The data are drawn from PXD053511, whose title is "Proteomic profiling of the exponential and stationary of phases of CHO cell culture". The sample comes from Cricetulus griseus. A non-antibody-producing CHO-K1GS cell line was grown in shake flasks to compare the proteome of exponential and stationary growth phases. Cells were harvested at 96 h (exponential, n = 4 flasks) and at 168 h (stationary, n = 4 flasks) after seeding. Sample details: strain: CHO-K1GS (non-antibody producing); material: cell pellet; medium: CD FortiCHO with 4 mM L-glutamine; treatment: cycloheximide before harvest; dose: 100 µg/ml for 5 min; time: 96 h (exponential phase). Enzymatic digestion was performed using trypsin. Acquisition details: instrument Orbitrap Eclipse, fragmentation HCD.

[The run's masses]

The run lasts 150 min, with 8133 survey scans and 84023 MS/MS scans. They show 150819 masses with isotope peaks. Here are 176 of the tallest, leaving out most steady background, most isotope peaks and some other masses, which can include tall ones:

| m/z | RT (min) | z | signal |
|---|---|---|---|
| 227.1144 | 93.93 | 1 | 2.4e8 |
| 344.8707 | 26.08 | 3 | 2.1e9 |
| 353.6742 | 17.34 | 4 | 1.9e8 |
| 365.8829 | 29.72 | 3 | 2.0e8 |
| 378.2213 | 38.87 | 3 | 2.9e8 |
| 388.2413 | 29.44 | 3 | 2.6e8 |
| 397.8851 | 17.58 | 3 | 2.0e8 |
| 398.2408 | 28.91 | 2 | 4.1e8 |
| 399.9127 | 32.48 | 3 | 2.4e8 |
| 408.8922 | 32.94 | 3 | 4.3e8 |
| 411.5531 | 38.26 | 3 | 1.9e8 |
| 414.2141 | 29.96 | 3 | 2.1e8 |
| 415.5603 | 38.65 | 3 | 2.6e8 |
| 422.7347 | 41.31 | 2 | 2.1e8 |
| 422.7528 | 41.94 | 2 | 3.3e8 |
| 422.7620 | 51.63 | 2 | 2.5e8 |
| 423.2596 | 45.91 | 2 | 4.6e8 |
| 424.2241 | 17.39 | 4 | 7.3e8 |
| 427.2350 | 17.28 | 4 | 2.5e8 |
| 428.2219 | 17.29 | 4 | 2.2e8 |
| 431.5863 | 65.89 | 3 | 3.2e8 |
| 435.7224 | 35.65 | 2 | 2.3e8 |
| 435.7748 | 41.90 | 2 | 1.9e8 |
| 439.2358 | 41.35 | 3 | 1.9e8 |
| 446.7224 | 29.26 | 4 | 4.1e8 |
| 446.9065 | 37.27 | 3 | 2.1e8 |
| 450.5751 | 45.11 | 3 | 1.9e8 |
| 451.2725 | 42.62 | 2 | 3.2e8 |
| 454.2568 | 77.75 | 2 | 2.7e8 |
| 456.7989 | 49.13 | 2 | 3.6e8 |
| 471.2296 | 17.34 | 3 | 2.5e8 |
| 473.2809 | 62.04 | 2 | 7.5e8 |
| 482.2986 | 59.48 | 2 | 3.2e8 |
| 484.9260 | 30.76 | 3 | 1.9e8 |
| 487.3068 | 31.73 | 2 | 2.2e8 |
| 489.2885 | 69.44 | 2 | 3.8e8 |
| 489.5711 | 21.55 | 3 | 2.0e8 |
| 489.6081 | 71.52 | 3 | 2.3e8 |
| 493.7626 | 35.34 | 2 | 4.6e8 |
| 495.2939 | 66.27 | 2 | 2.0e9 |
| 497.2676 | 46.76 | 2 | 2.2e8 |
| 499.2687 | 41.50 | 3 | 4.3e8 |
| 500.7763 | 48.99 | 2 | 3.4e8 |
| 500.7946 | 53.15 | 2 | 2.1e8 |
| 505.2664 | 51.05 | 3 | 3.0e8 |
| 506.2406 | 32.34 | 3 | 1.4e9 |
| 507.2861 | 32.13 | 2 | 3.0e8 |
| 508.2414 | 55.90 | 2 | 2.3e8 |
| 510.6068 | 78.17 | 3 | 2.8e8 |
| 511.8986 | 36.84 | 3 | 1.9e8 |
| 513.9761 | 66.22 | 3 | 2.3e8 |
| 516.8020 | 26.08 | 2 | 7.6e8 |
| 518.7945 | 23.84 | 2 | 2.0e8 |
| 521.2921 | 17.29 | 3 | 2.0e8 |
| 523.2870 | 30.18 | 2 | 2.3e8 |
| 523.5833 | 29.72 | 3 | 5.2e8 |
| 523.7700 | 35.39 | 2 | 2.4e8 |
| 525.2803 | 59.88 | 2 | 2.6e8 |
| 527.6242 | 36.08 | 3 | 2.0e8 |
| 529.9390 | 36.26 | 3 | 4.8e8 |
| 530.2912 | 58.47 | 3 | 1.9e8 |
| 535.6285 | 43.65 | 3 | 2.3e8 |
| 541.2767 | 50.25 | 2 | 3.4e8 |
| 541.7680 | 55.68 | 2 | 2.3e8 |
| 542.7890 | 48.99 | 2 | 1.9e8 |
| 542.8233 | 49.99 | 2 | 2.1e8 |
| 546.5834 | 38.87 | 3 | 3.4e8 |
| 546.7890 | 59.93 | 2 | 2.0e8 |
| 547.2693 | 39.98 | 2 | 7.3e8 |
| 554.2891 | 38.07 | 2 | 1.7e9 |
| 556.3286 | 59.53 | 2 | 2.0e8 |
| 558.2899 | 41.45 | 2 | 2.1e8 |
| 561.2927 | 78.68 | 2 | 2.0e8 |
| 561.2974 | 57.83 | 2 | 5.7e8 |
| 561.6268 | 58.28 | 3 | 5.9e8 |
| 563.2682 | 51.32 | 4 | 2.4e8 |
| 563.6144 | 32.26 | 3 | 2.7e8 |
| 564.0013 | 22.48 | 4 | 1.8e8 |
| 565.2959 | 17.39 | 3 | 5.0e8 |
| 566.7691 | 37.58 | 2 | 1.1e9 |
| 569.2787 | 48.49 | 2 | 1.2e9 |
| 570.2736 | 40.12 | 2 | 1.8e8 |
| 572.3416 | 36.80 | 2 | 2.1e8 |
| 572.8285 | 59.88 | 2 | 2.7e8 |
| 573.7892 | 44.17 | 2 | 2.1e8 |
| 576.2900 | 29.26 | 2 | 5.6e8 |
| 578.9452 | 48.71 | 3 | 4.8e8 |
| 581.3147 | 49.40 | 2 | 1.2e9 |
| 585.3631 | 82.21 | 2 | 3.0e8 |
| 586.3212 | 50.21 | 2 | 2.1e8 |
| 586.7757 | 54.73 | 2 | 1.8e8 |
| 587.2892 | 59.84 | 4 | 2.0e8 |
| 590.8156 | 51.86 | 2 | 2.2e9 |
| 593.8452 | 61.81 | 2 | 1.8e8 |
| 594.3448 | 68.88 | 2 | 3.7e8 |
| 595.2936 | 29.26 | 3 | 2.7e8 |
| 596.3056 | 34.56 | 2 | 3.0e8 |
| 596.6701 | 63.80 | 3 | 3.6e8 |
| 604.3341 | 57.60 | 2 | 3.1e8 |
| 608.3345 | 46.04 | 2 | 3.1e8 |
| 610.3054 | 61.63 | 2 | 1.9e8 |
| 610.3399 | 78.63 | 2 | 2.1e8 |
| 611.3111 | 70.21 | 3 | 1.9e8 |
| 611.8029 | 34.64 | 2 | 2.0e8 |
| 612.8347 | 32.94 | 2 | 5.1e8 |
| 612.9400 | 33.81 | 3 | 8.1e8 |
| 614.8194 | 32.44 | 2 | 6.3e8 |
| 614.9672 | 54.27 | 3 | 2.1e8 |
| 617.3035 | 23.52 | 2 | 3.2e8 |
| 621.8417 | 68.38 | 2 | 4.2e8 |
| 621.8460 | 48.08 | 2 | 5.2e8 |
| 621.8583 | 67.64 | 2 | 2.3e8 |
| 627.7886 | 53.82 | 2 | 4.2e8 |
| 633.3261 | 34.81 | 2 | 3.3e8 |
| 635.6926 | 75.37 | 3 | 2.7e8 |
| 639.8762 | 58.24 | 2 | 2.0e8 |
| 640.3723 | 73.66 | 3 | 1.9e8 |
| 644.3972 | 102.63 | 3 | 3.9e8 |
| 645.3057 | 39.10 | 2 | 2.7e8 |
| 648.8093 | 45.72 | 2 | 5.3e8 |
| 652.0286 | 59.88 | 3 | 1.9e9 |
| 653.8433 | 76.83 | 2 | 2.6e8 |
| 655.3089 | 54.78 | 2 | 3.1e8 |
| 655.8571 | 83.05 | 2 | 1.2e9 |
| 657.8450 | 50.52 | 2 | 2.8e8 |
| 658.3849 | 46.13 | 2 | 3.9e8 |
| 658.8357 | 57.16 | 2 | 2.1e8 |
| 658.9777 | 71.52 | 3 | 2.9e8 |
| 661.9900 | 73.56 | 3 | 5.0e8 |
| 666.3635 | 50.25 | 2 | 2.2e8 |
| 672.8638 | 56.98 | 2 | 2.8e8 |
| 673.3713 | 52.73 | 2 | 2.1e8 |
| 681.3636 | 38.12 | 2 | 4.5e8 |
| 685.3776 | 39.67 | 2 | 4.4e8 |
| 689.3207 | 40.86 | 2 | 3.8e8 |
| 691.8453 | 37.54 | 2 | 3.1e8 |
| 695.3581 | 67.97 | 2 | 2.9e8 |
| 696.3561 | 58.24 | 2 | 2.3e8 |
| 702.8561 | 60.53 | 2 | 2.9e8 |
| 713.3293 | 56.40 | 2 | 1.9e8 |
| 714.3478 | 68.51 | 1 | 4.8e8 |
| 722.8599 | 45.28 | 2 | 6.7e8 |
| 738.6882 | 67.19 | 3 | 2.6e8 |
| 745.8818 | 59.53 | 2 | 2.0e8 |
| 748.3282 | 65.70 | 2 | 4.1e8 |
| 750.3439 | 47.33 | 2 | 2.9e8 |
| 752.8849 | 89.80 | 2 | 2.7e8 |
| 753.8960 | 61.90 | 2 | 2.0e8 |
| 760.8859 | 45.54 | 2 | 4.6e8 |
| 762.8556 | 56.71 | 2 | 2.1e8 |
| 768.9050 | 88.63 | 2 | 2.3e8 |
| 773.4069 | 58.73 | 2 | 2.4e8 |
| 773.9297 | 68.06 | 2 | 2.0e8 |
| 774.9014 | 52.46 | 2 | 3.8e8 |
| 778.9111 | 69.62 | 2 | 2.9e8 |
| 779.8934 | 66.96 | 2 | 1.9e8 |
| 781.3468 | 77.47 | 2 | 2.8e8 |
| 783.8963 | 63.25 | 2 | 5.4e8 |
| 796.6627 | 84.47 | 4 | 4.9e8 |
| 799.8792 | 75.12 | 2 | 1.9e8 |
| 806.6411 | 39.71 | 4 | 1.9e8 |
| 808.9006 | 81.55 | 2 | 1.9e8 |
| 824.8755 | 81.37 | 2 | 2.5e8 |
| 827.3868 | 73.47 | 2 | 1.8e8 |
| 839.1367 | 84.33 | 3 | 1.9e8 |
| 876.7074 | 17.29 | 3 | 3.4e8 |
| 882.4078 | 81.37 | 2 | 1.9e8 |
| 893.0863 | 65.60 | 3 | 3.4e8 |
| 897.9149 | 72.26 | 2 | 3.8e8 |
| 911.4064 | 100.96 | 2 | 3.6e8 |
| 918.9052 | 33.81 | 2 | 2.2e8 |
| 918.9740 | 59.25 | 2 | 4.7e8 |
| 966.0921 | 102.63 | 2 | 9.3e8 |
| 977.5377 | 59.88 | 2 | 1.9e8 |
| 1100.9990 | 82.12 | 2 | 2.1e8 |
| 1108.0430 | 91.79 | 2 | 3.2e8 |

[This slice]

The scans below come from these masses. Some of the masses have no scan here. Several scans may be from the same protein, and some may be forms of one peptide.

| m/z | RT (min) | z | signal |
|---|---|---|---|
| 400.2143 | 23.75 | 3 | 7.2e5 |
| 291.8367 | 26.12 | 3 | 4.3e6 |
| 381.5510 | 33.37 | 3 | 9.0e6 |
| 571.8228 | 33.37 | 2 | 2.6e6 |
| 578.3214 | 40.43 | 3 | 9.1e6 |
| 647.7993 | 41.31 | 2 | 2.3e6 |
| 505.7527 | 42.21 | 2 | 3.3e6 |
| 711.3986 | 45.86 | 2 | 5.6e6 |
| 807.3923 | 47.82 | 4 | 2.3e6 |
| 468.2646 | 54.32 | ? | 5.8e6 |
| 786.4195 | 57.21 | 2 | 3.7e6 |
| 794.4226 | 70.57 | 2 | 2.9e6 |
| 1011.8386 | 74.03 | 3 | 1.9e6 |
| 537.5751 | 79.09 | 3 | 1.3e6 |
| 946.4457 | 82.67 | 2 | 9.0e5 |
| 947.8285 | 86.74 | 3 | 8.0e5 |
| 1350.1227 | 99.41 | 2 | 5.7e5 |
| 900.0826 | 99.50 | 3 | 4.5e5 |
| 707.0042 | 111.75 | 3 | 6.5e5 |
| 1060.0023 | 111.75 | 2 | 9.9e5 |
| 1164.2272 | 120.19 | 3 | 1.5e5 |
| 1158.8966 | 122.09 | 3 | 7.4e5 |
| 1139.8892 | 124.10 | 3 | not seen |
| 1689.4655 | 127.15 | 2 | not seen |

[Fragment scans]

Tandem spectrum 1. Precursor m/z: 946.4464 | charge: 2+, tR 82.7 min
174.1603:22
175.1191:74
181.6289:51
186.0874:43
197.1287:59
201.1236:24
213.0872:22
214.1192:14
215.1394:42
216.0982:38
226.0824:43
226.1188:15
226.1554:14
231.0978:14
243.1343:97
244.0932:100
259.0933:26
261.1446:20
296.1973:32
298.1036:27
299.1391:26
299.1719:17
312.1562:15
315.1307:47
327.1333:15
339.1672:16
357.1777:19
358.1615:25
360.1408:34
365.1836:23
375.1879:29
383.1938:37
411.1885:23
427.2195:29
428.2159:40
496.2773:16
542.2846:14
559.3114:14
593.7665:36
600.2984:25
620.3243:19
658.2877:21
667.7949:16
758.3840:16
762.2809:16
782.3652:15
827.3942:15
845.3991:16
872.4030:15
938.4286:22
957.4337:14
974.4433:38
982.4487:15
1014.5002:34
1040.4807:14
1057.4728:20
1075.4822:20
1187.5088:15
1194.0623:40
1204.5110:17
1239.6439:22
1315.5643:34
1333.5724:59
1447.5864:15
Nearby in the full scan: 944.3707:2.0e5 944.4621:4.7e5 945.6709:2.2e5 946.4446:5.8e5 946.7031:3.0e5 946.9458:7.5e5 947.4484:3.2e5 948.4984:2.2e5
Match: ITVNGDSSAETEELANEI (0.99)
Ions assigned: {"b2-H2O+": 197.1287, "b2+": 215.1394, "y2-H2O+": 243.1343, "y2+": 261.1446, "b3-H2O+": 296.1973, "internal-LAN": 299.1719, "internal-ANE": 315.1307, "y3-H2O+": 357.1777, "y3-NH3+": 358.1615, "internal-ETE": 360.1408, "y3+": 375.1879, "y4-H2O+": 428.2159, "y5-NH3+": 542.2846, "y5+": 559.3114, "b6+": 600.2984, "b9-H2O+": 827.3942, "b9+": 845.3991, "b10+": 974.4433, "b11-H2O+": 1057.4728, "b11+": 1075.4822, "b12-NH3+": 1187.5088, "b13-H2O+": 1315.5643, "b13+": 1333.5724}

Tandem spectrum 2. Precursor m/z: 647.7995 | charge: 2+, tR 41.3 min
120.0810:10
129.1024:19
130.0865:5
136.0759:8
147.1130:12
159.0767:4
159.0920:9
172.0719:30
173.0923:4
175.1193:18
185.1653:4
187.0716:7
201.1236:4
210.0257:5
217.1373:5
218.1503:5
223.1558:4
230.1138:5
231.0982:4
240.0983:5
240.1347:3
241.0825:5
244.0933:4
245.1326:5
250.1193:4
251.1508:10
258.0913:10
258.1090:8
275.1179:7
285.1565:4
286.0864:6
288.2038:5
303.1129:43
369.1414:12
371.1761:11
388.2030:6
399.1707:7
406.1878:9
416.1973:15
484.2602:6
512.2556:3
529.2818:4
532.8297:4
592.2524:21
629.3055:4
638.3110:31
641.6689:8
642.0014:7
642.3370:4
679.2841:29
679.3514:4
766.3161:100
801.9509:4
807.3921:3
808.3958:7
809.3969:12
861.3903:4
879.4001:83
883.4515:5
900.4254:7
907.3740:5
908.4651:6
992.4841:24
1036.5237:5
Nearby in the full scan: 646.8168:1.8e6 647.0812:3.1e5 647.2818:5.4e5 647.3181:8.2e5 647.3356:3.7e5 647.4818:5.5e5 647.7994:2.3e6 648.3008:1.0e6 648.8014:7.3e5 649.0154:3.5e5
Match: GNMLLSSGEAC[Carbamidomethyl]R (0.99)
Ions assigned: {"internal-GE-CO": 159.0767, "b2+": 172.0719, "y1+": 175.1193, "internal-GE": 187.0716, "internal-LS": 201.1236, "internal-ML-CO": 217.1373, "internal-GEA-H2O": 240.0983, "internal-ML": 245.1326, "internal-GEA": 258.1090, "a3+": 275.1179, "b3-NH3+": 286.0864, "b3+": 303.1129, "a4+": 388.2030, "b4-NH3+": 399.1707, "y3+": 406.1878, "b4+": 416.1973, "b5-NH3+": 512.2556, "b5+": 529.2818, "y5+": 592.2524, "y6+": 679.2841, "y7+": 766.3161, "y8-H2O+": 861.3903, "y8+": 879.4001, "y9+": 992.4841}

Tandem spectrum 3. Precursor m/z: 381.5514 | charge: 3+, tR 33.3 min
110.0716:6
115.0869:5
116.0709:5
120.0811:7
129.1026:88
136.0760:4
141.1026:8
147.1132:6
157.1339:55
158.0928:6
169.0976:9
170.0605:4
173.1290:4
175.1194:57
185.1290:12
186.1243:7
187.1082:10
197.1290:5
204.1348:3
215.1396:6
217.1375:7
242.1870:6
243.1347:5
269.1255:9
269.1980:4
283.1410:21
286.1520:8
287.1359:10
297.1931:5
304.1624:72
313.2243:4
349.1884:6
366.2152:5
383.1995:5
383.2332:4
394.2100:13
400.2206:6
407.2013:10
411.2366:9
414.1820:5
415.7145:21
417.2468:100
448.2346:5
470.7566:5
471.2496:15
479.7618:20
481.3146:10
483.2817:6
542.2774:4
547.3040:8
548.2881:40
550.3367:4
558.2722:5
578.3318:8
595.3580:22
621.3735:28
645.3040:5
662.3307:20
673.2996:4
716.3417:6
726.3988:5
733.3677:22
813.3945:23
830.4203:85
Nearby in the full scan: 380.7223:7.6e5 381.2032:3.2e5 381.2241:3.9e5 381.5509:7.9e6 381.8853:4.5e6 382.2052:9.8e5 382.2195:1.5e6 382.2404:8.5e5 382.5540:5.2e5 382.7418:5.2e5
Match: ALKPANMLER (0.99)
Ions assigned: {"internal-PA-CO": 141.1026, "a2+": 157.1339, "y1-NH3+": 158.0928, "internal-PA": 169.0976, "y1+": 175.1194, "b2+": 185.1290, "b4-NH3++": 197.1290, "internal-LE-CO": 215.1396, "internal-LK": 242.1870, "internal-LE": 243.1347, "internal-PAN": 283.1410, "y2-H2O+": 286.1520, "y2-NH3+": 287.1359, "internal-KPA": 297.1931, "y2+": 304.1624, "b3+": 313.2243, "y3-NH3+": 400.2206, "y7-NH3++": 407.2013, "b8-H2O++": 411.2366, "internal-PANM": 414.1820, "y7++": 415.7145, "y3+": 417.2468, "y8-H2O++": 470.7566, "y8-NH3++": 471.2496, "y8++": 479.7618, "b5+": 481.3146, "y4+": 548.2881, "b6-NH3+": 578.3318, "b6+": 595.3580, "y5-NH3+": 645.3040, "y5+": 662.3307, "y6-NH3+": 716.3417, "b7+": 726.3988, "y6+": 733.3677, "y7-NH3+": 813.3945, "y7+": 830.4203}

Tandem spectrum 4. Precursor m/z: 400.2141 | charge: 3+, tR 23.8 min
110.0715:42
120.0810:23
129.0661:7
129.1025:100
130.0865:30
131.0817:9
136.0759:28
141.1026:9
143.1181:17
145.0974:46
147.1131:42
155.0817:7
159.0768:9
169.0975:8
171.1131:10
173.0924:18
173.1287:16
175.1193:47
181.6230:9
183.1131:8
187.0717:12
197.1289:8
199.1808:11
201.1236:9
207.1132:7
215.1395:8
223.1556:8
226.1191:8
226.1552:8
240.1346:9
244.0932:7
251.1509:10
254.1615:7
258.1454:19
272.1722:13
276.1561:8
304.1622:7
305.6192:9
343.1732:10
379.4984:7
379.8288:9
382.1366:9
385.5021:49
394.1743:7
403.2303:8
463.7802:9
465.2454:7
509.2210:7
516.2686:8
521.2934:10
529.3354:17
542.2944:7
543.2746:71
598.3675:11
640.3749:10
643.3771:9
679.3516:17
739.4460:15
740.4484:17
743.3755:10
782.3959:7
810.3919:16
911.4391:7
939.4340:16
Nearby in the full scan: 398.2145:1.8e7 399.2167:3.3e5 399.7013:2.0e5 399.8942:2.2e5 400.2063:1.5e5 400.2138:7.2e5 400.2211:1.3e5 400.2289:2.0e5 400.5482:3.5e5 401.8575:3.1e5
Match: LGERPPAAMEK (0.99)
Ions assigned: {"y1-H2O+": 129.1025, "y1-NH3+": 130.0865, "a2+": 143.1181, "y1+": 147.1131, "b2+": 171.1131, "internal-PAA": 240.1346, "y2-H2O+": 258.1454, "y2+": 276.1561, "internal-GER": 343.1732, "y10++": 543.2746, "y7+": 743.3755}

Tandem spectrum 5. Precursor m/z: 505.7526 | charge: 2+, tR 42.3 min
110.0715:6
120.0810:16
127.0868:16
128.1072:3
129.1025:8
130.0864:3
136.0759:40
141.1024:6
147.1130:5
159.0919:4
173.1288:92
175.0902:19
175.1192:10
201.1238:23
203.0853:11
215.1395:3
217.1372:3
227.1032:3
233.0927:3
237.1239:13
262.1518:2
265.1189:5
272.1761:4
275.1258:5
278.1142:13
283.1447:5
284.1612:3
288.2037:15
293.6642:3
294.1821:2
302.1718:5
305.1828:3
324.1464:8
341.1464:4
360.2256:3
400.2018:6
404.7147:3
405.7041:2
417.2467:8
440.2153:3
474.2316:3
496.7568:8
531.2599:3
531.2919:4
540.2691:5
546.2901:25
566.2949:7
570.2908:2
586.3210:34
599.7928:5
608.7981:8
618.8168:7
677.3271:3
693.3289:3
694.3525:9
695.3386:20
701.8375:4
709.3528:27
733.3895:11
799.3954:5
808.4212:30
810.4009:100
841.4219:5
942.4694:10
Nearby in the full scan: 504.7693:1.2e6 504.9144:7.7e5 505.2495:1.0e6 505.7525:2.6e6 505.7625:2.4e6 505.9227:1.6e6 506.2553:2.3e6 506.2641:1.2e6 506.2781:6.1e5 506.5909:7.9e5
Match: AMIENFSAK (0.99)
Ions assigned: {"immonium F": 120.0810, "y1-H2O+": 129.1025, "y1-NH3+": 130.0864, "y1+": 147.1130, "a2+": 175.0902, "y2-NH3+": 201.1238, "b2+": 203.0853, "y3+": 305.1828, "y7++": 404.7147, "y5+": 566.2949, "y6-H2O+": 677.3271, "y6+": 695.3386, "y7+": 808.4212}
Probable second peptide in the scan: SITYEELR, charge 2, m/z 505.76; its peaks: y1+ 175.1192, y2+ 288.2037, b3+ 302.1718, y3+ 417.2467, y4+ 546.2901, y5+ 709.3528, y6+ 810.4009

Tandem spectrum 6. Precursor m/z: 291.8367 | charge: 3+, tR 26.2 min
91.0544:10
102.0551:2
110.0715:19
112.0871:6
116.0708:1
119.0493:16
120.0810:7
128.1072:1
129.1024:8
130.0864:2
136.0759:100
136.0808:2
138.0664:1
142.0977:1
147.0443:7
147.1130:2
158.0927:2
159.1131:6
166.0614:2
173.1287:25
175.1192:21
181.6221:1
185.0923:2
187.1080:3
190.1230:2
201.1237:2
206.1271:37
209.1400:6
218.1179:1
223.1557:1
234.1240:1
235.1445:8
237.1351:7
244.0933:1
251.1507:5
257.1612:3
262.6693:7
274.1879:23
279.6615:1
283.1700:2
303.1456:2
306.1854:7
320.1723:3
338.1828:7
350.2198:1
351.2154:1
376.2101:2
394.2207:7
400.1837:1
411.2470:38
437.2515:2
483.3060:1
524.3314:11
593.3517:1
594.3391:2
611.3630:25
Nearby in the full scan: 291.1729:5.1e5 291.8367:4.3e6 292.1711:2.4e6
Match: YVSLHVR (0.99)
Ions assigned: {"immonium H": 110.0715, "immonium R-NH3": 112.0871, "immonium Y": 136.0759, "y1-NH3+": 158.0927, "internal-VS-CO": 159.1131, "internal-SL-CO": 173.1287, "y1+": 175.1192, "internal-VS": 187.1080, "internal-SL": 201.1237, "y3++": 206.1271, "internal-HV-CO": 209.1400, "internal-LH-CO": 223.1557, "a2+": 235.1445, "internal-HV": 237.1351, "internal-LH": 251.1507, "y2-NH3+": 257.1612, "y4++": 262.6693, "y2+": 274.1879, "y5++": 306.1854, "internal-SLH-H2O": 320.1723, "internal-SLH": 338.1828, "internal-LHV": 350.2198, "y3-NH3+": 394.2207, "y3+": 411.2470, "parent++": 437.2515, "y4+": 524.3314, "y5-H2O+": 593.3517, "y5-NH3+": 594.3391, "y5+": 611.3630}

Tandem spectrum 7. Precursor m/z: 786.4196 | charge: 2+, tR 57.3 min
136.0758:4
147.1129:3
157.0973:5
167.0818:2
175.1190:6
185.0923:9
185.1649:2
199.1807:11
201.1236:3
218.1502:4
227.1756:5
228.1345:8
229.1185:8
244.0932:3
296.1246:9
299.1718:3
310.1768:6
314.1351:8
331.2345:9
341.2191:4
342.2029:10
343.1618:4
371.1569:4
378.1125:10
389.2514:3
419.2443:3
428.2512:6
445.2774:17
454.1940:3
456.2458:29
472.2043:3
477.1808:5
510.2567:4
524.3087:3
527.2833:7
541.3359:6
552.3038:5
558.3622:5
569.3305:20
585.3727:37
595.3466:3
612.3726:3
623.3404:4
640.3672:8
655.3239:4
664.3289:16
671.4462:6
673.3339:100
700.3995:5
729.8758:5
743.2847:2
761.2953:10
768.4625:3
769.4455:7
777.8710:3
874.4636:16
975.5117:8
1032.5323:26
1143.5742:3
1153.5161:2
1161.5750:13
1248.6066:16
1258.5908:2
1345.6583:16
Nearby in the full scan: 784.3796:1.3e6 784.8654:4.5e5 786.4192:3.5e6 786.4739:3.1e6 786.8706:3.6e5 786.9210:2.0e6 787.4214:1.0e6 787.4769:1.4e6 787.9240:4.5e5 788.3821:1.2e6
Match: LLPSEGTSSDPVTLR (0.99)
Ions assigned: {"internal-PS-CO": 157.0973, "internal-PS-H2O": 167.0818, "y1+": 175.1190, "internal-PS": 185.0923, "a2+": 199.1807, "internal-VT": 201.1236, "b2+": 227.1756, "internal-PSE-H2O": 296.1246, "internal-PSE": 314.1351, "internal-PSEG": 371.1569, "y3+": 389.2514, "internal-PSEGT": 472.2043, "y5+": 585.3727, "y13-H2O++": 664.3289, "y13++": 673.3339, "y6+": 700.3995, "y14++": 729.8758, "y8+": 874.4636, "y9+": 975.5117, "y10+": 1032.5323, "y11-H2O+": 1143.5742, "y11+": 1161.5750, "y12+": 1248.6066, "y13+": 1345.6583}

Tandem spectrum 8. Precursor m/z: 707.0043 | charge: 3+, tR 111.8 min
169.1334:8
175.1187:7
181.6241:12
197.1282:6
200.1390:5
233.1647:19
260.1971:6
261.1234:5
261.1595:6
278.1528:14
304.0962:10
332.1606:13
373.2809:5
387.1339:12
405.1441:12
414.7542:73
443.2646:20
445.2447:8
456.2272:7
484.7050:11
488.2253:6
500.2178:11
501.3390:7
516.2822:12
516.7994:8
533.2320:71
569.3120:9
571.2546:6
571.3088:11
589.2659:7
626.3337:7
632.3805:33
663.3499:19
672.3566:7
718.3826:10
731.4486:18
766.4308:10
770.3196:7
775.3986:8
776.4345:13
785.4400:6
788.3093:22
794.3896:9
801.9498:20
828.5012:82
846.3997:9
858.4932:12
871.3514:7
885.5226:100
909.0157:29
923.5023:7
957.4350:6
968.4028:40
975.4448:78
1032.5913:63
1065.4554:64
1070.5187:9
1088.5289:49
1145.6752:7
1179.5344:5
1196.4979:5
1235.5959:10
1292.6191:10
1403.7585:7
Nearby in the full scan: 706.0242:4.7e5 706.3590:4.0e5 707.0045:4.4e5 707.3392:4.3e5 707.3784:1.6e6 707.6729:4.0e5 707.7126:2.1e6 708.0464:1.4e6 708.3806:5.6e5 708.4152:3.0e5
Match: LFPYALAFMPPGYEEDMK (0.90)
Ions assigned: {"a2+": 233.1647, "y2-NH3+": 261.1234, "b2+": 261.1595, "y2+": 278.1528, "internal-PYA": 332.1606, "internal-PYAL": 445.2447, "y8++": 484.7050, "internal-PYALA": 516.2822, "y9++": 533.2320, "internal-PYALAF": 663.3499, "b7+": 776.4345, "y7+": 871.3514, "b8+": 923.5023, "y8+": 968.4028, "y9+": 1065.4554, "y10+": 1196.4979}

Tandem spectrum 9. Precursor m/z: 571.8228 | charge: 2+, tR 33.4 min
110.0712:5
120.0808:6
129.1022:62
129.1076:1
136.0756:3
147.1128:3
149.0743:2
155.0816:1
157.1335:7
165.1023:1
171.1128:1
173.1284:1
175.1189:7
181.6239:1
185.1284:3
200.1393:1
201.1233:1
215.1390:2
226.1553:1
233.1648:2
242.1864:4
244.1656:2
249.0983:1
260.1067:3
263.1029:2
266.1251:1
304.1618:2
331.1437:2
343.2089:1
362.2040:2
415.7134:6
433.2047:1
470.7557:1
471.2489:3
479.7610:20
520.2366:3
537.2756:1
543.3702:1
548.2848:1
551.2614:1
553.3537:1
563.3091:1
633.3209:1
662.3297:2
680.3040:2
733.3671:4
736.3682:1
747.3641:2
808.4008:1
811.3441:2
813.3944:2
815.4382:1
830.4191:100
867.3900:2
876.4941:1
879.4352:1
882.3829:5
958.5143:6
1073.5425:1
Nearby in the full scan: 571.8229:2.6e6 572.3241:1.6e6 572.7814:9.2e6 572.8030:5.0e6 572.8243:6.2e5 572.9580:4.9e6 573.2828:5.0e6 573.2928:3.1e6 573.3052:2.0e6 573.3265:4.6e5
Same neutral mass as scan 3, at another charge and at about the same time. Shared peaks include that scan's y1+, y2+, y4+, y5+, y6+, y7+, y7++ and y8++.
Match: ALKPANMLER (0.99)
Ions assigned: {"a2+": 157.1335, "y1+": 175.1189, "b2+": 185.1284, "internal-KP": 226.1553, "internal-LK": 242.1864, "y2+": 304.1618, "y7++": 415.7134, "y8-H2O++": 470.7557, "y8-NH3++": 471.2489, "y8++": 479.7610, "y4+": 548.2848, "parent-NH3++": 563.3091, "y5+": 662.3297, "y6+": 733.3671, "y7-NH3+": 813.3944, "y7+": 830.4191, "y8+": 958.5143}

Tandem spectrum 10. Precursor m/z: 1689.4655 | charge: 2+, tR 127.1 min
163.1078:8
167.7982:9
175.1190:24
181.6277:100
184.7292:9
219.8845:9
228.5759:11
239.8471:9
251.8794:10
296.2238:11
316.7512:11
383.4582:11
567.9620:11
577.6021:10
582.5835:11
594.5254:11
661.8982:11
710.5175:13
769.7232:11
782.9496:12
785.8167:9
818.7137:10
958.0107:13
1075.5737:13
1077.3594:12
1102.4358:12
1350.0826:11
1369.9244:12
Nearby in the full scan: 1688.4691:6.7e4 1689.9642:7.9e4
Match: no confident match

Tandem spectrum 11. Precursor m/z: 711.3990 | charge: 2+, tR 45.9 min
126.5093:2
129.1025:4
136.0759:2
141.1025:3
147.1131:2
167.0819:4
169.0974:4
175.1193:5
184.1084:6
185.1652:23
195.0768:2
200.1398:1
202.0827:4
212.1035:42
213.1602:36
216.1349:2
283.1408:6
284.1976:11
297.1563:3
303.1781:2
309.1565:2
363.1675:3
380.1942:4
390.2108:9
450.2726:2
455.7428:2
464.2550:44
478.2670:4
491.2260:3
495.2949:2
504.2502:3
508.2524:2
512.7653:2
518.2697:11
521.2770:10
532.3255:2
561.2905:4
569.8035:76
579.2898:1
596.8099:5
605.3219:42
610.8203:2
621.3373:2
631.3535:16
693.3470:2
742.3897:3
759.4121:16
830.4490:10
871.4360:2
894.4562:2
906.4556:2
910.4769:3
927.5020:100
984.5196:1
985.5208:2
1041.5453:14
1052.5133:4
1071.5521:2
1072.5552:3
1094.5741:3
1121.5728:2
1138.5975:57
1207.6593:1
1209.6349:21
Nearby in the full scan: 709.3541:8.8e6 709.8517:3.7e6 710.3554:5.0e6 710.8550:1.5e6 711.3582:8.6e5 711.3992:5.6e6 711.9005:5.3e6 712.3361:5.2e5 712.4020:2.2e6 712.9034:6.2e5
Match: VIAPNPAQLQSQR (0.99)
Ions assigned: {"internal-AP-CO": 141.1025, "internal-AP": 169.0974, "y1+": 175.1193, "internal-PN-CO": 184.1084, "a2+": 185.1652, "internal-PN": 212.1035, "b2+": 213.1602, "internal-APN": 283.1408, "b3+": 284.1976, "internal-PAQ": 297.1563, "y2+": 303.1781, "internal-PNP": 309.1565, "internal-APNP": 380.1942, "y3+": 390.2108, "y8-NH3++": 455.7428, "y8++": 464.2550, "b5-NH3+": 478.2670, "b5+": 495.2949, "internal-PNPAQ": 508.2524, "y9-NH3++": 512.7653, "y4+": 518.2697, "y9++": 521.2770, "y10-NH3++": 561.2905, "y10++": 569.8035, "y11-NH3++": 596.8099, "y11++": 605.3219, "internal-PNPAQL": 621.3373, "y5+": 631.3535, "y6-NH3+": 742.3897, "y6+": 759.4121, "y7+": 830.4490, "y8-NH3+": 910.4769, "y8+": 927.5020, "y9+": 1041.5453, "y10-NH3+": 1121.5728, "y10+": 1138.5975, "y11+": 1209.6349}

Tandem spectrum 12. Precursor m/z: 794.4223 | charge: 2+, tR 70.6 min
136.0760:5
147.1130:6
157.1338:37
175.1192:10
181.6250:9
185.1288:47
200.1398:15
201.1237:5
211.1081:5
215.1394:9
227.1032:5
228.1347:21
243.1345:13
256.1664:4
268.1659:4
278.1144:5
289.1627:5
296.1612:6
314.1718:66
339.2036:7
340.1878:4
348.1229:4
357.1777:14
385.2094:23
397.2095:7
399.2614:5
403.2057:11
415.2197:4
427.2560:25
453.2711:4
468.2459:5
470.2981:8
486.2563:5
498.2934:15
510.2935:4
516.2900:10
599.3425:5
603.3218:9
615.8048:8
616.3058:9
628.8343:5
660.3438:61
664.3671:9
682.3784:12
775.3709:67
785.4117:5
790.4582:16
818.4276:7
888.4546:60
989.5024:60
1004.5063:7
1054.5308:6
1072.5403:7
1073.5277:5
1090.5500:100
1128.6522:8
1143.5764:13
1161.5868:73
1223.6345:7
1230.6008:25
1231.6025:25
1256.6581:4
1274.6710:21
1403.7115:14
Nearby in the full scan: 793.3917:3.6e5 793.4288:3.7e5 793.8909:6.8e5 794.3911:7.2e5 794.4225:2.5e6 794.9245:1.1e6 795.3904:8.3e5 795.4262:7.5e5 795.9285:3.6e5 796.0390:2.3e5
Match: AIELATTLDGSLNNR (0.99)
Ions assigned: {"a2+": 157.1338, "y1+": 175.1192, "b2+": 185.1288, "internal-LN-CO": 200.1398, "internal-SL": 201.1237, "internal-TL": 215.1394, "internal-LN": 228.1347, "internal-IE": 243.1345, "y2+": 289.1627, "b3-H2O+": 296.1612, "b3+": 314.1718, "a4+": 399.2614, "y3+": 403.2057, "internal-ELAT": 415.2197, "b4+": 427.2560, "a5+": 470.2981, "b5+": 498.2934, "y4+": 516.2900, "b6+": 599.3425, "y5+": 603.3218, "y12-H2O++": 628.8343, "y6+": 660.3438, "b7-H2O+": 682.3784, "y7+": 775.3709, "parent-H2O++": 785.4117, "y8+": 888.4546, "y9+": 989.5024, "y10-NH3+": 1073.5277, "y10+": 1090.5500, "y11-H2O+": 1143.5764, "y11+": 1161.5868, "y12-H2O+": 1256.6581, "y12+": 1274.6710, "y13+": 1403.7115}

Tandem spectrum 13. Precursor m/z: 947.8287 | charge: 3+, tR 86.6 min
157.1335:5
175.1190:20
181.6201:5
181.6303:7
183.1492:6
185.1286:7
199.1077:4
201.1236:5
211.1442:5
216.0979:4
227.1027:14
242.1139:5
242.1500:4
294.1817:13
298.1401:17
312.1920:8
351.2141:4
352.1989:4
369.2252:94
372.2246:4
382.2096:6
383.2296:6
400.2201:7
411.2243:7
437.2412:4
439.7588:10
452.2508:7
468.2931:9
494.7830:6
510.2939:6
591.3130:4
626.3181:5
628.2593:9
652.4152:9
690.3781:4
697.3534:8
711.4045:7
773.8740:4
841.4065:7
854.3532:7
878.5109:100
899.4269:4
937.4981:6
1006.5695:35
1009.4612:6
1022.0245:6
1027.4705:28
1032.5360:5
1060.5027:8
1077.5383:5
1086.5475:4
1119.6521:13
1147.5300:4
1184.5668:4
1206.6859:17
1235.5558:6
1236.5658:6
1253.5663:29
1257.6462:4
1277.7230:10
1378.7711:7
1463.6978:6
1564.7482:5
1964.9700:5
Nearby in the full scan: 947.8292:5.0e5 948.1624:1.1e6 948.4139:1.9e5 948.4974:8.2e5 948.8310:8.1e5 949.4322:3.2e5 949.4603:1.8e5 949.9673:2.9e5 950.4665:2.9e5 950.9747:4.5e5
Match: ALSQPEAGSGEPEPLTASLQPEALVPPR (0.99)
Ions assigned: {"a2+": 157.1335, "y1+": 175.1190, "internal-PL-CO": 183.1492, "b2+": 185.1286, "internal-PE-CO": 199.1077, "internal-LS": 201.1236, "internal-PL": 211.1442, "internal-SQ": 216.0979, "internal-PE": 227.1027, "internal-LQ": 242.1500, "internal-VPP": 294.1817, "internal-PEA": 298.1401, "internal-PLT": 312.1920, "y3-H2O+": 351.2141, "y3-NH3+": 352.1989, "y3+": 369.2252, "a4+": 372.2246, "b4-H2O+": 382.2096, "internal-PLTA": 383.2296, "b4+": 400.2201, "internal-PEAL": 411.2243, "internal-PEPL": 437.2412, "y8++": 439.7588, "y4+": 468.2931, "y9-H2O++": 494.7830, "internal-PEALV": 510.2939, "b6+": 626.3181, "y6+": 652.4152, "b7+": 697.3534, "b9+": 841.4065, "y8+": 878.5109, "y9+": 1006.5695, "b11-H2O+": 1009.4612, "b11+": 1027.4705, "y10+": 1119.6521, "y11+": 1206.6859, "b13-H2O+": 1235.5558, "b13-H2O+ isotope": 1236.5658, "b13+": 1253.5663, "y12+": 1277.7230, "y13+": 1378.7711, "b15+": 1463.6978, "b16+": 1564.7482}

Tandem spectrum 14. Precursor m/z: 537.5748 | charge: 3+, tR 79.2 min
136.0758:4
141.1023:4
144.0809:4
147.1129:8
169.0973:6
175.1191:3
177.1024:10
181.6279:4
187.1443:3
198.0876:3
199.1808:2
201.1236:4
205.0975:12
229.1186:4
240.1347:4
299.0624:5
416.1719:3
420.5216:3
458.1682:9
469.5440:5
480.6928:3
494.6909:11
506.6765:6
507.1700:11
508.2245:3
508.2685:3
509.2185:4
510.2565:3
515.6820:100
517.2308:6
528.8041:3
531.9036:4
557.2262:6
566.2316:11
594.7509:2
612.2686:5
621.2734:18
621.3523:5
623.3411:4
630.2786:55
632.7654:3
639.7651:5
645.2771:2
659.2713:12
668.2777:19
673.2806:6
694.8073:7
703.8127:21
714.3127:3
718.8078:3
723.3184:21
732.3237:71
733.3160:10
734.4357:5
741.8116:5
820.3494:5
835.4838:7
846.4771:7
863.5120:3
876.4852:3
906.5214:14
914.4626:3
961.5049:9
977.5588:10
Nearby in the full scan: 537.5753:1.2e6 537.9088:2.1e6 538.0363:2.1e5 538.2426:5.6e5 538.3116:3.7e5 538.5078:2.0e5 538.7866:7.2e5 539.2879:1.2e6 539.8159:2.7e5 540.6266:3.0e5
Match: unknown

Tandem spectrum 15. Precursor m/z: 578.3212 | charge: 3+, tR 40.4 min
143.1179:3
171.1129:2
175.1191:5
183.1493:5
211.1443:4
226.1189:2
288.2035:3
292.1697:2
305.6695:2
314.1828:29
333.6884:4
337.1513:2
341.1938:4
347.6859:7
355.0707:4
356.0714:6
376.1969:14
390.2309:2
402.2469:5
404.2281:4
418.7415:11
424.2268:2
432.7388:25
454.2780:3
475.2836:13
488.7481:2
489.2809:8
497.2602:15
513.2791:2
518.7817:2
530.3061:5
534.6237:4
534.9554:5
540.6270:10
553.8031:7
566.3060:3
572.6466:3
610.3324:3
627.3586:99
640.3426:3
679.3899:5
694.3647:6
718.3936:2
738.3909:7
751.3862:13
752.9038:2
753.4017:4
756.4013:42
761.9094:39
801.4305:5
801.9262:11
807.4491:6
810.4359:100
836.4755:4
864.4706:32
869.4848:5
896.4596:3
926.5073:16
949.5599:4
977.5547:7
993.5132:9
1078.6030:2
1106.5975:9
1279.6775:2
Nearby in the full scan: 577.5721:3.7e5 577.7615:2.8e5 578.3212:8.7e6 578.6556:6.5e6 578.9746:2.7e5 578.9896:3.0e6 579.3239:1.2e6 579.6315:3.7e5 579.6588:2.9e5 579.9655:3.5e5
Match: LPSRPGAQGIEPQNLR (0.99)
Ions assigned: {"internal-GI-CO": 143.1179, "internal-GI": 171.1129, "y1+": 175.1191, "a2+": 183.1493, "b2+": 211.1443, "internal-PQ": 226.1189, "y2+": 288.2035, "y5-NH3++": 305.6695, "y5++": 314.1828, "internal-PSR": 341.1938, "y3+": 402.2469, "b8++": 404.2281, "b9-NH3++": 424.2268, "b9++": 432.7388, "b4+": 454.2780, "b10++": 489.2809, "y4-NH3+": 513.2791, "y9-H2O++": 518.7817, "y4+": 530.3061, "y15+++": 540.6270, "b11++": 553.8031, "internal-PSRPGA": 566.3060, "parent-NH3+++": 572.6466, "y5-NH3+": 610.3324, "y5+": 627.3586, "y12++": 640.3426, "b7+": 679.3899, "y13++": 718.3936, "y6-H2O+": 738.3909, "y14-H2O++": 752.9038, "y14-NH3++": 753.4017, "y6+": 756.4013, "y14++": 761.9094, "y15-H2O++": 801.4305, "y15-NH3++": 801.9262, "b8+": 807.4491, "y15++": 810.4359, "a9+": 836.4755, "b9+": 864.4706, "y7+": 869.4848, "y8+": 926.5073, "a10+": 949.5599, "b10+": 977.5547, "a11+": 1078.6030, "b11+": 1106.5975, "y12+": 1279.6775}

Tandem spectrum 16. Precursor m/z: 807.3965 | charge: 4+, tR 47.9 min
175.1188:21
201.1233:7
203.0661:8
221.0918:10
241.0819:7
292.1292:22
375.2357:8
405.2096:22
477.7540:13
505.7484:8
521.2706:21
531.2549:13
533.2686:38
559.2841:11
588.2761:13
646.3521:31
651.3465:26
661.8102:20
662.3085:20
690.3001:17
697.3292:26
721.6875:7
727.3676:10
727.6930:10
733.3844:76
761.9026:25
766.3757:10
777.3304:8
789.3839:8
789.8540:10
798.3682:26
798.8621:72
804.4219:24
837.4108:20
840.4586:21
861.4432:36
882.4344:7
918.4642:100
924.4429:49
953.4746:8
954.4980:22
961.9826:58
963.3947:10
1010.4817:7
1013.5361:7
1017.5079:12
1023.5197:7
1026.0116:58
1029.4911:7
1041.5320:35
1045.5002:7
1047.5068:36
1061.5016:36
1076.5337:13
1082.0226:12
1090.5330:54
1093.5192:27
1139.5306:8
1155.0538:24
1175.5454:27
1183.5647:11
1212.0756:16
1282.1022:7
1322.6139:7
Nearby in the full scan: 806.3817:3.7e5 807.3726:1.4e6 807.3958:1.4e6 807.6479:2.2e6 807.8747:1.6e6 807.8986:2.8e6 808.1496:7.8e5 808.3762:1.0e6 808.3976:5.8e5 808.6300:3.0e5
Match: SDSLRPALNSPVERPSTDQEEGGASLQTER (0.99)
Ions assigned: {"y1+": 175.1188, "internal-SL": 201.1233, "b2+": 203.0661, "y3+": 405.2096, "b9++": 477.7540, "b10++": 521.2706, "y4+": 533.2686, "b5+": 559.2841, "y5+": 646.3521, "b7+": 727.3676, "y6+": 733.3844, "b14++": 761.9026, "b22+++": 789.3839, "y7+": 804.4219, "b8+": 840.4586, "y8+": 861.4432, "y9+": 918.4642, "b18-NH3++": 953.4746, "b9+": 954.4980, "b18++": 961.9826, "a10+": 1013.5361, "b19-NH3++": 1017.5079, "b10-H2O+": 1023.5197, "b19++": 1026.0116, "y10-H2O+": 1029.4911, "b10+": 1041.5320, "y10+": 1047.5068, "b20-NH3++": 1082.0226, "b20++": 1090.5330, "y20++": 1093.5192, "b21++": 1155.0538, "b22++": 1183.5647, "b23++": 1212.0756, "b25-H2O++": 1282.1022}

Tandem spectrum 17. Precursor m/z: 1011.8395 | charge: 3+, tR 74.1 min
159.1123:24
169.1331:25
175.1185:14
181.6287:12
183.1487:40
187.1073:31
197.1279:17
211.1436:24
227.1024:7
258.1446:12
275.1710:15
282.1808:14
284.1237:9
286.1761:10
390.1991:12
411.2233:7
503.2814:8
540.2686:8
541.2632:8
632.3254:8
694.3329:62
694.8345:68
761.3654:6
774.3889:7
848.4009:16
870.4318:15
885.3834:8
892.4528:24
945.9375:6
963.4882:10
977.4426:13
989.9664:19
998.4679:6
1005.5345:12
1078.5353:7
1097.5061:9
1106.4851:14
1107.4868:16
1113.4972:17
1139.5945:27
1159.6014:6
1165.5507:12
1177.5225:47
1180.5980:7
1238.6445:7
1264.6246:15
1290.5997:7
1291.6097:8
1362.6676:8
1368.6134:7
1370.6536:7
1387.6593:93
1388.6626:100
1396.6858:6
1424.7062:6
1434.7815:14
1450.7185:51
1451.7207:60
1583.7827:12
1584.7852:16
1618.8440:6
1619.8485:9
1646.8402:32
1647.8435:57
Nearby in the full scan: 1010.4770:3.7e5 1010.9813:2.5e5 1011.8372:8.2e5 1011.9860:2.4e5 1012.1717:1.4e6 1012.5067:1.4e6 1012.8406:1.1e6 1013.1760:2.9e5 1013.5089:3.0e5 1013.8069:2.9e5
Match: SVVSDAPVHITASGEPVPIAEESEELDQK (0.99)
Ions assigned: {"a2+": 159.1123, "internal-PV-CO": 169.1331, "internal-PI-CO": 183.1487, "b2+": 187.1073, "internal-PV": 197.1279, "internal-PI": 211.1436, "internal-EP": 227.1024, "y2-NH3+": 258.1446, "y2+": 275.1710, "internal-PIA": 282.1808, "internal-DAP": 284.1237, "b3+": 286.1761, "y3+": 390.1991, "internal-PIAE": 411.2233, "y4+": 503.2814, "internal-PIAEE": 540.2686, "b6-H2O+": 541.2632, "y5+": 632.3254, "y12++": 694.3329, "y12++ isotope": 694.8345, "y6+": 761.3654, "b16++": 774.3889, "y7+": 848.4009, "b9+": 892.4528, "y8+": 977.4426, "b10+": 1005.5345, "y9+": 1106.4851, "y9+ isotope": 1107.4868, "b12-H2O+": 1159.6014, "y10+": 1177.5225, "y24-H2O++": 1264.6246, "y11+": 1290.5997, "y11+ isotope": 1291.6097, "y12+": 1387.6593, "y12+ isotope": 1388.6626, "b15+": 1450.7185, "b15+ isotope": 1451.7207, "y14+": 1583.7827, "y14+ isotope": 1584.7852, "a17+": 1618.8440, "a17+ isotope": 1619.8485, "b17+": 1646.8402, "b17+ isotope": 1647.8435}

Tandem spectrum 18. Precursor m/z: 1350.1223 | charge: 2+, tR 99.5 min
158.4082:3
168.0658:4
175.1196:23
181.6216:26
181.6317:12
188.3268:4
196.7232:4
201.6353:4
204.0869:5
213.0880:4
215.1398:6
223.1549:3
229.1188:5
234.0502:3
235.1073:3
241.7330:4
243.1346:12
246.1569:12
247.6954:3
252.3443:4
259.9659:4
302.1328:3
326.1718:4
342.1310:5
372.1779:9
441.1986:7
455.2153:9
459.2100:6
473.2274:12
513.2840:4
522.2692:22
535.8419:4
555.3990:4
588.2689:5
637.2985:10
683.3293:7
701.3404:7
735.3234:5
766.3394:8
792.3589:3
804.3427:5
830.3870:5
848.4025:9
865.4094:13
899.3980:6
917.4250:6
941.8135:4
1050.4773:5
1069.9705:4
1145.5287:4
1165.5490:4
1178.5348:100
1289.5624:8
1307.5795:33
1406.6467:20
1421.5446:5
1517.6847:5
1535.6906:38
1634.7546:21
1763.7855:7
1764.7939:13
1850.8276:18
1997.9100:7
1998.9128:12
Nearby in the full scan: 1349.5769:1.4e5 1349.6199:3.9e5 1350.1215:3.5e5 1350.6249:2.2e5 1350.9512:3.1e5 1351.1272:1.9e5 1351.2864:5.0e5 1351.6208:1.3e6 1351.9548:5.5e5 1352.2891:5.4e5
Match: LEETLDFSEVEVEPSEVEDFEAR picked at isotope +1 (0.99)
Ions assigned: {"y1+": 175.1196, "a2+": 215.1398, "internal-LD": 229.1188, "internal-FS": 235.1073, "b2+": 243.1346, "y2+": 246.1569, "internal-VEP": 326.1718, "b3+": 372.1779, "b4-H2O+": 455.2153, "internal-ETLD": 459.2100, "b4+": 473.2274, "y4+": 522.2692, "y5+": 637.2985, "b6-H2O+": 683.3293, "b6+": 701.3404, "y6+": 766.3394, "b7+": 848.4025, "y7+": 865.4094, "b8-H2O+": 917.4250, "y10+": 1178.5348, "y11-H2O+": 1289.5624, "y11+": 1307.5795, "y12+": 1406.6467, "y13-H2O+": 1517.6847, "y13+": 1535.6906, "y14+": 1634.7546, "y16+": 1850.8276, "y17+": 1997.9100, "y17+ isotope": 1998.9128}

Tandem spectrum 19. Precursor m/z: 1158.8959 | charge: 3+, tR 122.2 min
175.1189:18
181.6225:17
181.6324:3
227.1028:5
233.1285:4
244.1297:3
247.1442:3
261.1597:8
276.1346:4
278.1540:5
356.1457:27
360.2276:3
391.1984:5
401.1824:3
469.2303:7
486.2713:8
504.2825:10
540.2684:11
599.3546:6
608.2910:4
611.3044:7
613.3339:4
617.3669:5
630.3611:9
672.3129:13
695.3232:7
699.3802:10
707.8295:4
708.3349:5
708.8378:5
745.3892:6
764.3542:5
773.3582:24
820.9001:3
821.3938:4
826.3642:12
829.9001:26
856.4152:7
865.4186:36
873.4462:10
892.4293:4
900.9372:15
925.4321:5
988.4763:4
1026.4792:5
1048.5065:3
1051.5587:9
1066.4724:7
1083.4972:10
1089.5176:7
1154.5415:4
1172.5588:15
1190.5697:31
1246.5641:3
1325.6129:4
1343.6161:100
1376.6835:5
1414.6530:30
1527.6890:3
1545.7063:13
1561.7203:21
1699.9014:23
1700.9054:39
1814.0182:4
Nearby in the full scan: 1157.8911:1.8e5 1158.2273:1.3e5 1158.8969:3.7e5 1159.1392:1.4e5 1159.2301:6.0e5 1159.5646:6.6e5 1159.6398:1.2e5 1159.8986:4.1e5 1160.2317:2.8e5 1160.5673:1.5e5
Match: IFVGNVDGADTTPEELAALFAPYGTVMSC[Carbamidomethyl]AVMK (0.99)
Ions assigned: {"internal-PE": 227.1028, "internal-FV": 247.1442, "b2+": 261.1597, "y2+": 278.1540, "internal-PEE": 356.1457, "b3+": 360.2276, "internal-PEEL": 469.2303, "internal-PEELA": 540.2684, "y5+": 608.2910, "internal-PEELAA": 611.3044, "b6-NH3+": 613.3339, "b6+": 630.3611, "y12++": 672.3129, "y6+": 695.3232, "y13++": 707.8295, "y13++ isotope": 708.3349, "y13++ 2nd isotope": 708.8378, "b7+": 745.3892, "y7+": 826.3642, "b9-NH3+": 856.4152, "b9+": 873.4462, "y8+": 925.4321, "b10+": 988.4763, "y9+": 1026.4792, "y10-NH3+": 1066.4724, "y10+": 1083.4972, "b11+": 1089.5176, "b12-H2O+": 1172.5588, "b12+": 1190.5697, "y11+": 1246.5641, "y12-H2O+": 1325.6129, "y12+": 1343.6161, "y13+": 1414.6530, "b15-H2O+": 1527.6890, "b15+": 1545.7063, "y14+": 1561.7203}
Probable second peptide in the scan: TAAFLLPILSQIYADGPGEALR, charge 2, m/z 1158.64; its peaks: y1+ 175.1189, b3+ 244.1297, b4+ 391.1984, b5+ 504.2825, b6+ 617.3669, y7+ 699.3802, y10+ 1048.5065, y13+ 1376.6835, y16+ 1699.9014

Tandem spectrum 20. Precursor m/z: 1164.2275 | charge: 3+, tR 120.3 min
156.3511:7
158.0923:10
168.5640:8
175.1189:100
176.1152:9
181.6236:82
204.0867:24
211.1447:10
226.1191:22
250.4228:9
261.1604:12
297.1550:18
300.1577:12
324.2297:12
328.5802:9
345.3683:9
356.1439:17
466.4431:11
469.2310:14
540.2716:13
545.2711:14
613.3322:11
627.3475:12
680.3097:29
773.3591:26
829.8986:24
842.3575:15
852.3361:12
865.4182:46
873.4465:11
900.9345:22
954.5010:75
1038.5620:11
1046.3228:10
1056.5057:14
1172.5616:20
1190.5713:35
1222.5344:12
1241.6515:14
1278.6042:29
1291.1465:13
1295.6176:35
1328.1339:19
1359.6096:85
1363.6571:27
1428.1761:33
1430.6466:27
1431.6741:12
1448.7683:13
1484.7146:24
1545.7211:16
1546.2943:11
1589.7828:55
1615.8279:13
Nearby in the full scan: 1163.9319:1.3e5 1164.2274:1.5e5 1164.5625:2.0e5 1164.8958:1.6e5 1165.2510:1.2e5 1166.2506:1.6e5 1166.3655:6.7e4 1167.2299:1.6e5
Match: IFVGNVDGADTTPEELAALFAPYGTVM[Oxidation]SC[Carbamidomethyl]AVMK (0.40) or IFVGNVDGADTTPEELAALFAPYGTVMSC[Carbamidomethyl]AVM[Oxidation]K (0.20)
The doubt is over which residue is modified.
Ions assigned under the best match: {"b2+": 261.1604, "internal-TTP": 300.1577, "internal-PEE": 356.1439, "internal-PEEL": 469.2310, "b6-NH3+": 613.3322, "y12++": 680.3097, "y7+": 842.3575, "b9+": 873.4465, "b12-H2O+": 1172.5616, "b12+": 1190.5713, "y12-CH4SO+": 1295.6176, "y12+": 1359.6096, "y13+": 1430.6466, "b15+": 1545.7211}

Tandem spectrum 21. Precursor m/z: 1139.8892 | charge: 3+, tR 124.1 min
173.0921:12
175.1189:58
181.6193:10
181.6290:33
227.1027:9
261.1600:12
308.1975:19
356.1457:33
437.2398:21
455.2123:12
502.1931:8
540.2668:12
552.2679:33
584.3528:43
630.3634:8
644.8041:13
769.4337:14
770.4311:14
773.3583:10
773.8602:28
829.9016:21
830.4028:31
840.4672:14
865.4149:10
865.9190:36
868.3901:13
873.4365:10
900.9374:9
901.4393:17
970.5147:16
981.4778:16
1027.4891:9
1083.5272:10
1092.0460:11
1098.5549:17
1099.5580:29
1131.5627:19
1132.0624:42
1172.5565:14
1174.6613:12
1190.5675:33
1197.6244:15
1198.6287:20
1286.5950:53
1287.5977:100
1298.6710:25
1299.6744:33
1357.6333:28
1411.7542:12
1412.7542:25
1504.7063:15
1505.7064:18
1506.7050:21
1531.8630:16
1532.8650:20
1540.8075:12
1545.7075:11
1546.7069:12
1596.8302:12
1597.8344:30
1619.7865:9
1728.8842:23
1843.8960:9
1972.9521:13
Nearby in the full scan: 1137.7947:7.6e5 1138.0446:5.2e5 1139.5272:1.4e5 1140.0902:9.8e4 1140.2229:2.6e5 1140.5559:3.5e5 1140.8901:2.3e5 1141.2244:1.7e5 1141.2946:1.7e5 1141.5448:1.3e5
Against scan 19, the neutral mass is about 57.02 Da lighter. Recurring here: scan 19's b2+, b6+, b12+ and b15+. Moved by the same mass: that scan's y12+ to 1286.5950, y13+ to 1357.6333, y14+ to 1504.7063.
Match: IFVGNVDGADTTPEELAALFAPYGTVMSCAVMK (0.90)
Ions assigned: {"b2+": 261.1600, "internal-PEE": 356.1457, "internal-PEELA": 540.2668, "b6+": 630.3634, "b12-H2O+": 1172.5565, "b12+": 1190.5675, "y12+": 1286.5950, "y13+": 1357.6333, "y14+": 1504.7063, "y14+ isotope": 1505.7064, "y14+ 2nd isotope": 1506.7050, "b15+": 1545.7075, "b15+ isotope": 1546.7069}

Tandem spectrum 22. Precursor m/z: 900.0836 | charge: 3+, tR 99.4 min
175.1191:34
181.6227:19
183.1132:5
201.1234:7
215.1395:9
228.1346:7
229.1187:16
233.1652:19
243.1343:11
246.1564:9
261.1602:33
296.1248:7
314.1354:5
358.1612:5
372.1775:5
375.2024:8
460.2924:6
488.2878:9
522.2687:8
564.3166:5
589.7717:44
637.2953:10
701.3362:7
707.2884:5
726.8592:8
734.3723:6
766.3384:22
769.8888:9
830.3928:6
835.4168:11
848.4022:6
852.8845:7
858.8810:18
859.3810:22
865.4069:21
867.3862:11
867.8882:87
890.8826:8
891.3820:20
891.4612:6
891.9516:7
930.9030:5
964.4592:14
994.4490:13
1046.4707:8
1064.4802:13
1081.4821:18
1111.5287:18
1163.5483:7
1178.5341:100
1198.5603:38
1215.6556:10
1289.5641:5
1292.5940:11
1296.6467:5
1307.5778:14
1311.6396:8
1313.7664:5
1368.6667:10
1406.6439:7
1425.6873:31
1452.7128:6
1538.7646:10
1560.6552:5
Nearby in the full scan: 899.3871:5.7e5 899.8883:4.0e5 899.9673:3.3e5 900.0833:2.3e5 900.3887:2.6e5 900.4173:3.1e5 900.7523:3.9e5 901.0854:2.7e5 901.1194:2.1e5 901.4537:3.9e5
Match: LEETLDFSEVEVEPSEVEDFEAR (0.99)
Ions assigned: {"y1+": 175.1191, "internal-LD-CO": 201.1234, "a2+": 215.1395, "internal-LD": 229.1187, "b2+": 243.1343, "y2+": 246.1564, "internal-EPS-H2O": 296.1248, "internal-EPS": 314.1354, "internal-EVE": 358.1612, "b3+": 372.1775, "y3+": 375.2024, "y4+": 522.2687, "y10++": 589.7717, "y5+": 637.2953, "b6+": 701.3362, "y6+": 766.3384, "b7-H2O+": 830.3928, "b7+": 848.4022, "y7+": 865.4069, "y8+": 994.4490, "b9-H2O+": 1046.4707, "b9+": 1064.4802, "y9+": 1081.4821, "b10+": 1163.5483, "y10+": 1178.5341, "y11-H2O+": 1289.5641, "b11+": 1292.5940, "y11+": 1307.5778, "y12+": 1406.6439}

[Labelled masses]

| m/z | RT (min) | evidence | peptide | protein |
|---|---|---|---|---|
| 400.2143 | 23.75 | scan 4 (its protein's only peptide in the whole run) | LGERPPAAMEK | Fam219b (rests on one peptide) |
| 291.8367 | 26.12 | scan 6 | YVSLHVR | Naa10 |
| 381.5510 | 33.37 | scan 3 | ALKPANMLER | Naa15 |
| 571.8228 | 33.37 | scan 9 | ALKPANMLER | Naa15 |
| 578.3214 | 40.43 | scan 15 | LPSRPGAQGIEPQNLR | Transcriptional repressor beta isoform 1 (A0A061ILZ3) |
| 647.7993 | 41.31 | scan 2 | GNMLLSSGEAC[Carbamidomethyl]R | Naa10 |
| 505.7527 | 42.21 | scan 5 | AMIENFSAK | a variant or close relative of Naa10 |
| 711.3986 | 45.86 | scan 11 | VIAPNPAQLQSQR | Transcriptional repressor beta isoform 1 (A0A061ILZ3) |
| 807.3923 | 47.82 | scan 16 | SDSLRPALNSPVERPSTDQEEGGASLQTER | Amfr |
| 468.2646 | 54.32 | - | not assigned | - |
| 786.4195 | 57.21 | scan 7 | LLPSEGTSSDPVTLR | Amfr |
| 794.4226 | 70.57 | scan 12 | AIELATTLDGSLNNR | Naa15 |
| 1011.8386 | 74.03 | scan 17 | SVVSDAPVHITASGEPVPIAEESEELDQK | Chromodomain-helicase-DNA-binding protein 1 (A0A061IDL6) |
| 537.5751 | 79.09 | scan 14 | not assigned | - |
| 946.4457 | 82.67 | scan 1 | ITVNGDSSAETEELANEI | Naa15 |
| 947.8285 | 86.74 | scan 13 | ALSQPEAGSGEPEPLTASLQPEALVPPR | Amfr |
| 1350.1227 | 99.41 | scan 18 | LEETLDFSEVEVEPSEVEDFEAR picked at isotope +1 | Amfr |
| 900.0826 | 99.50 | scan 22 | LEETLDFSEVEVEPSEVEDFEAR | Amfr |
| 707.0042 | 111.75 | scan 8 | LFPYALAFMPPGYEEDMK | Naa15 |
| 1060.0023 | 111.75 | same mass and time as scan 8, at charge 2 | LFPYALAFMPPGYEEDMK | Naa15 |
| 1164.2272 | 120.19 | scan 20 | IFVGNVDGADTTPEELAALFAPYGTVM[Oxidation]SC[Carbamidomethyl]AVMK (only a guess) | RNA-binding protein 14 (A0A061I8L8), if the peptide is right |
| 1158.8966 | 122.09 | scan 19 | IFVGNVDGADTTPEELAALFAPYGTVMSC[Carbamidomethyl]AVMK | RNA-binding protein 14 (A0A061I8L8) |
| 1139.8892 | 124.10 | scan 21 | IFVGNVDGADTTPEELAALFAPYGTVMSCAVMK | RNA-binding protein 14 (A0A061I8L8) |
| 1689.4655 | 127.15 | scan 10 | not assigned | - |

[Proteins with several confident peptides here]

- Scans 1, 3, 8, 9 and 12: 4 peptides of N-alpha-acetyltransferase 15, NatA auxiliary subunit isoform X2 (Naa15, A0A8C2MAB8). These scans cover residues 267-276, 782-796 and 830-865 of its 865 residues.
- Scans 2, 5 and 6: 3 peptides of N-terminal amino-acid N(alpha)-acetyltransferase NatA (Naa10, A0A8C2LZU7) or of its close relatives.
- Scans 7, 13, 16, 18 and 22: 4 peptides of E3 ubiquitin-protein ligase AMFR (Amfr, A0A8C2QKB6). These scans cover residues 35-62, 507-536, 545-567 and 611-625 of its 643 residues.
- Scans 11 and 15: 2 peptides of Transcriptional repressor beta isoform 1 (H671_1g1482, A0A061ILZ3). These scans cover residues 242-257 and 282-294 of its 610 residues.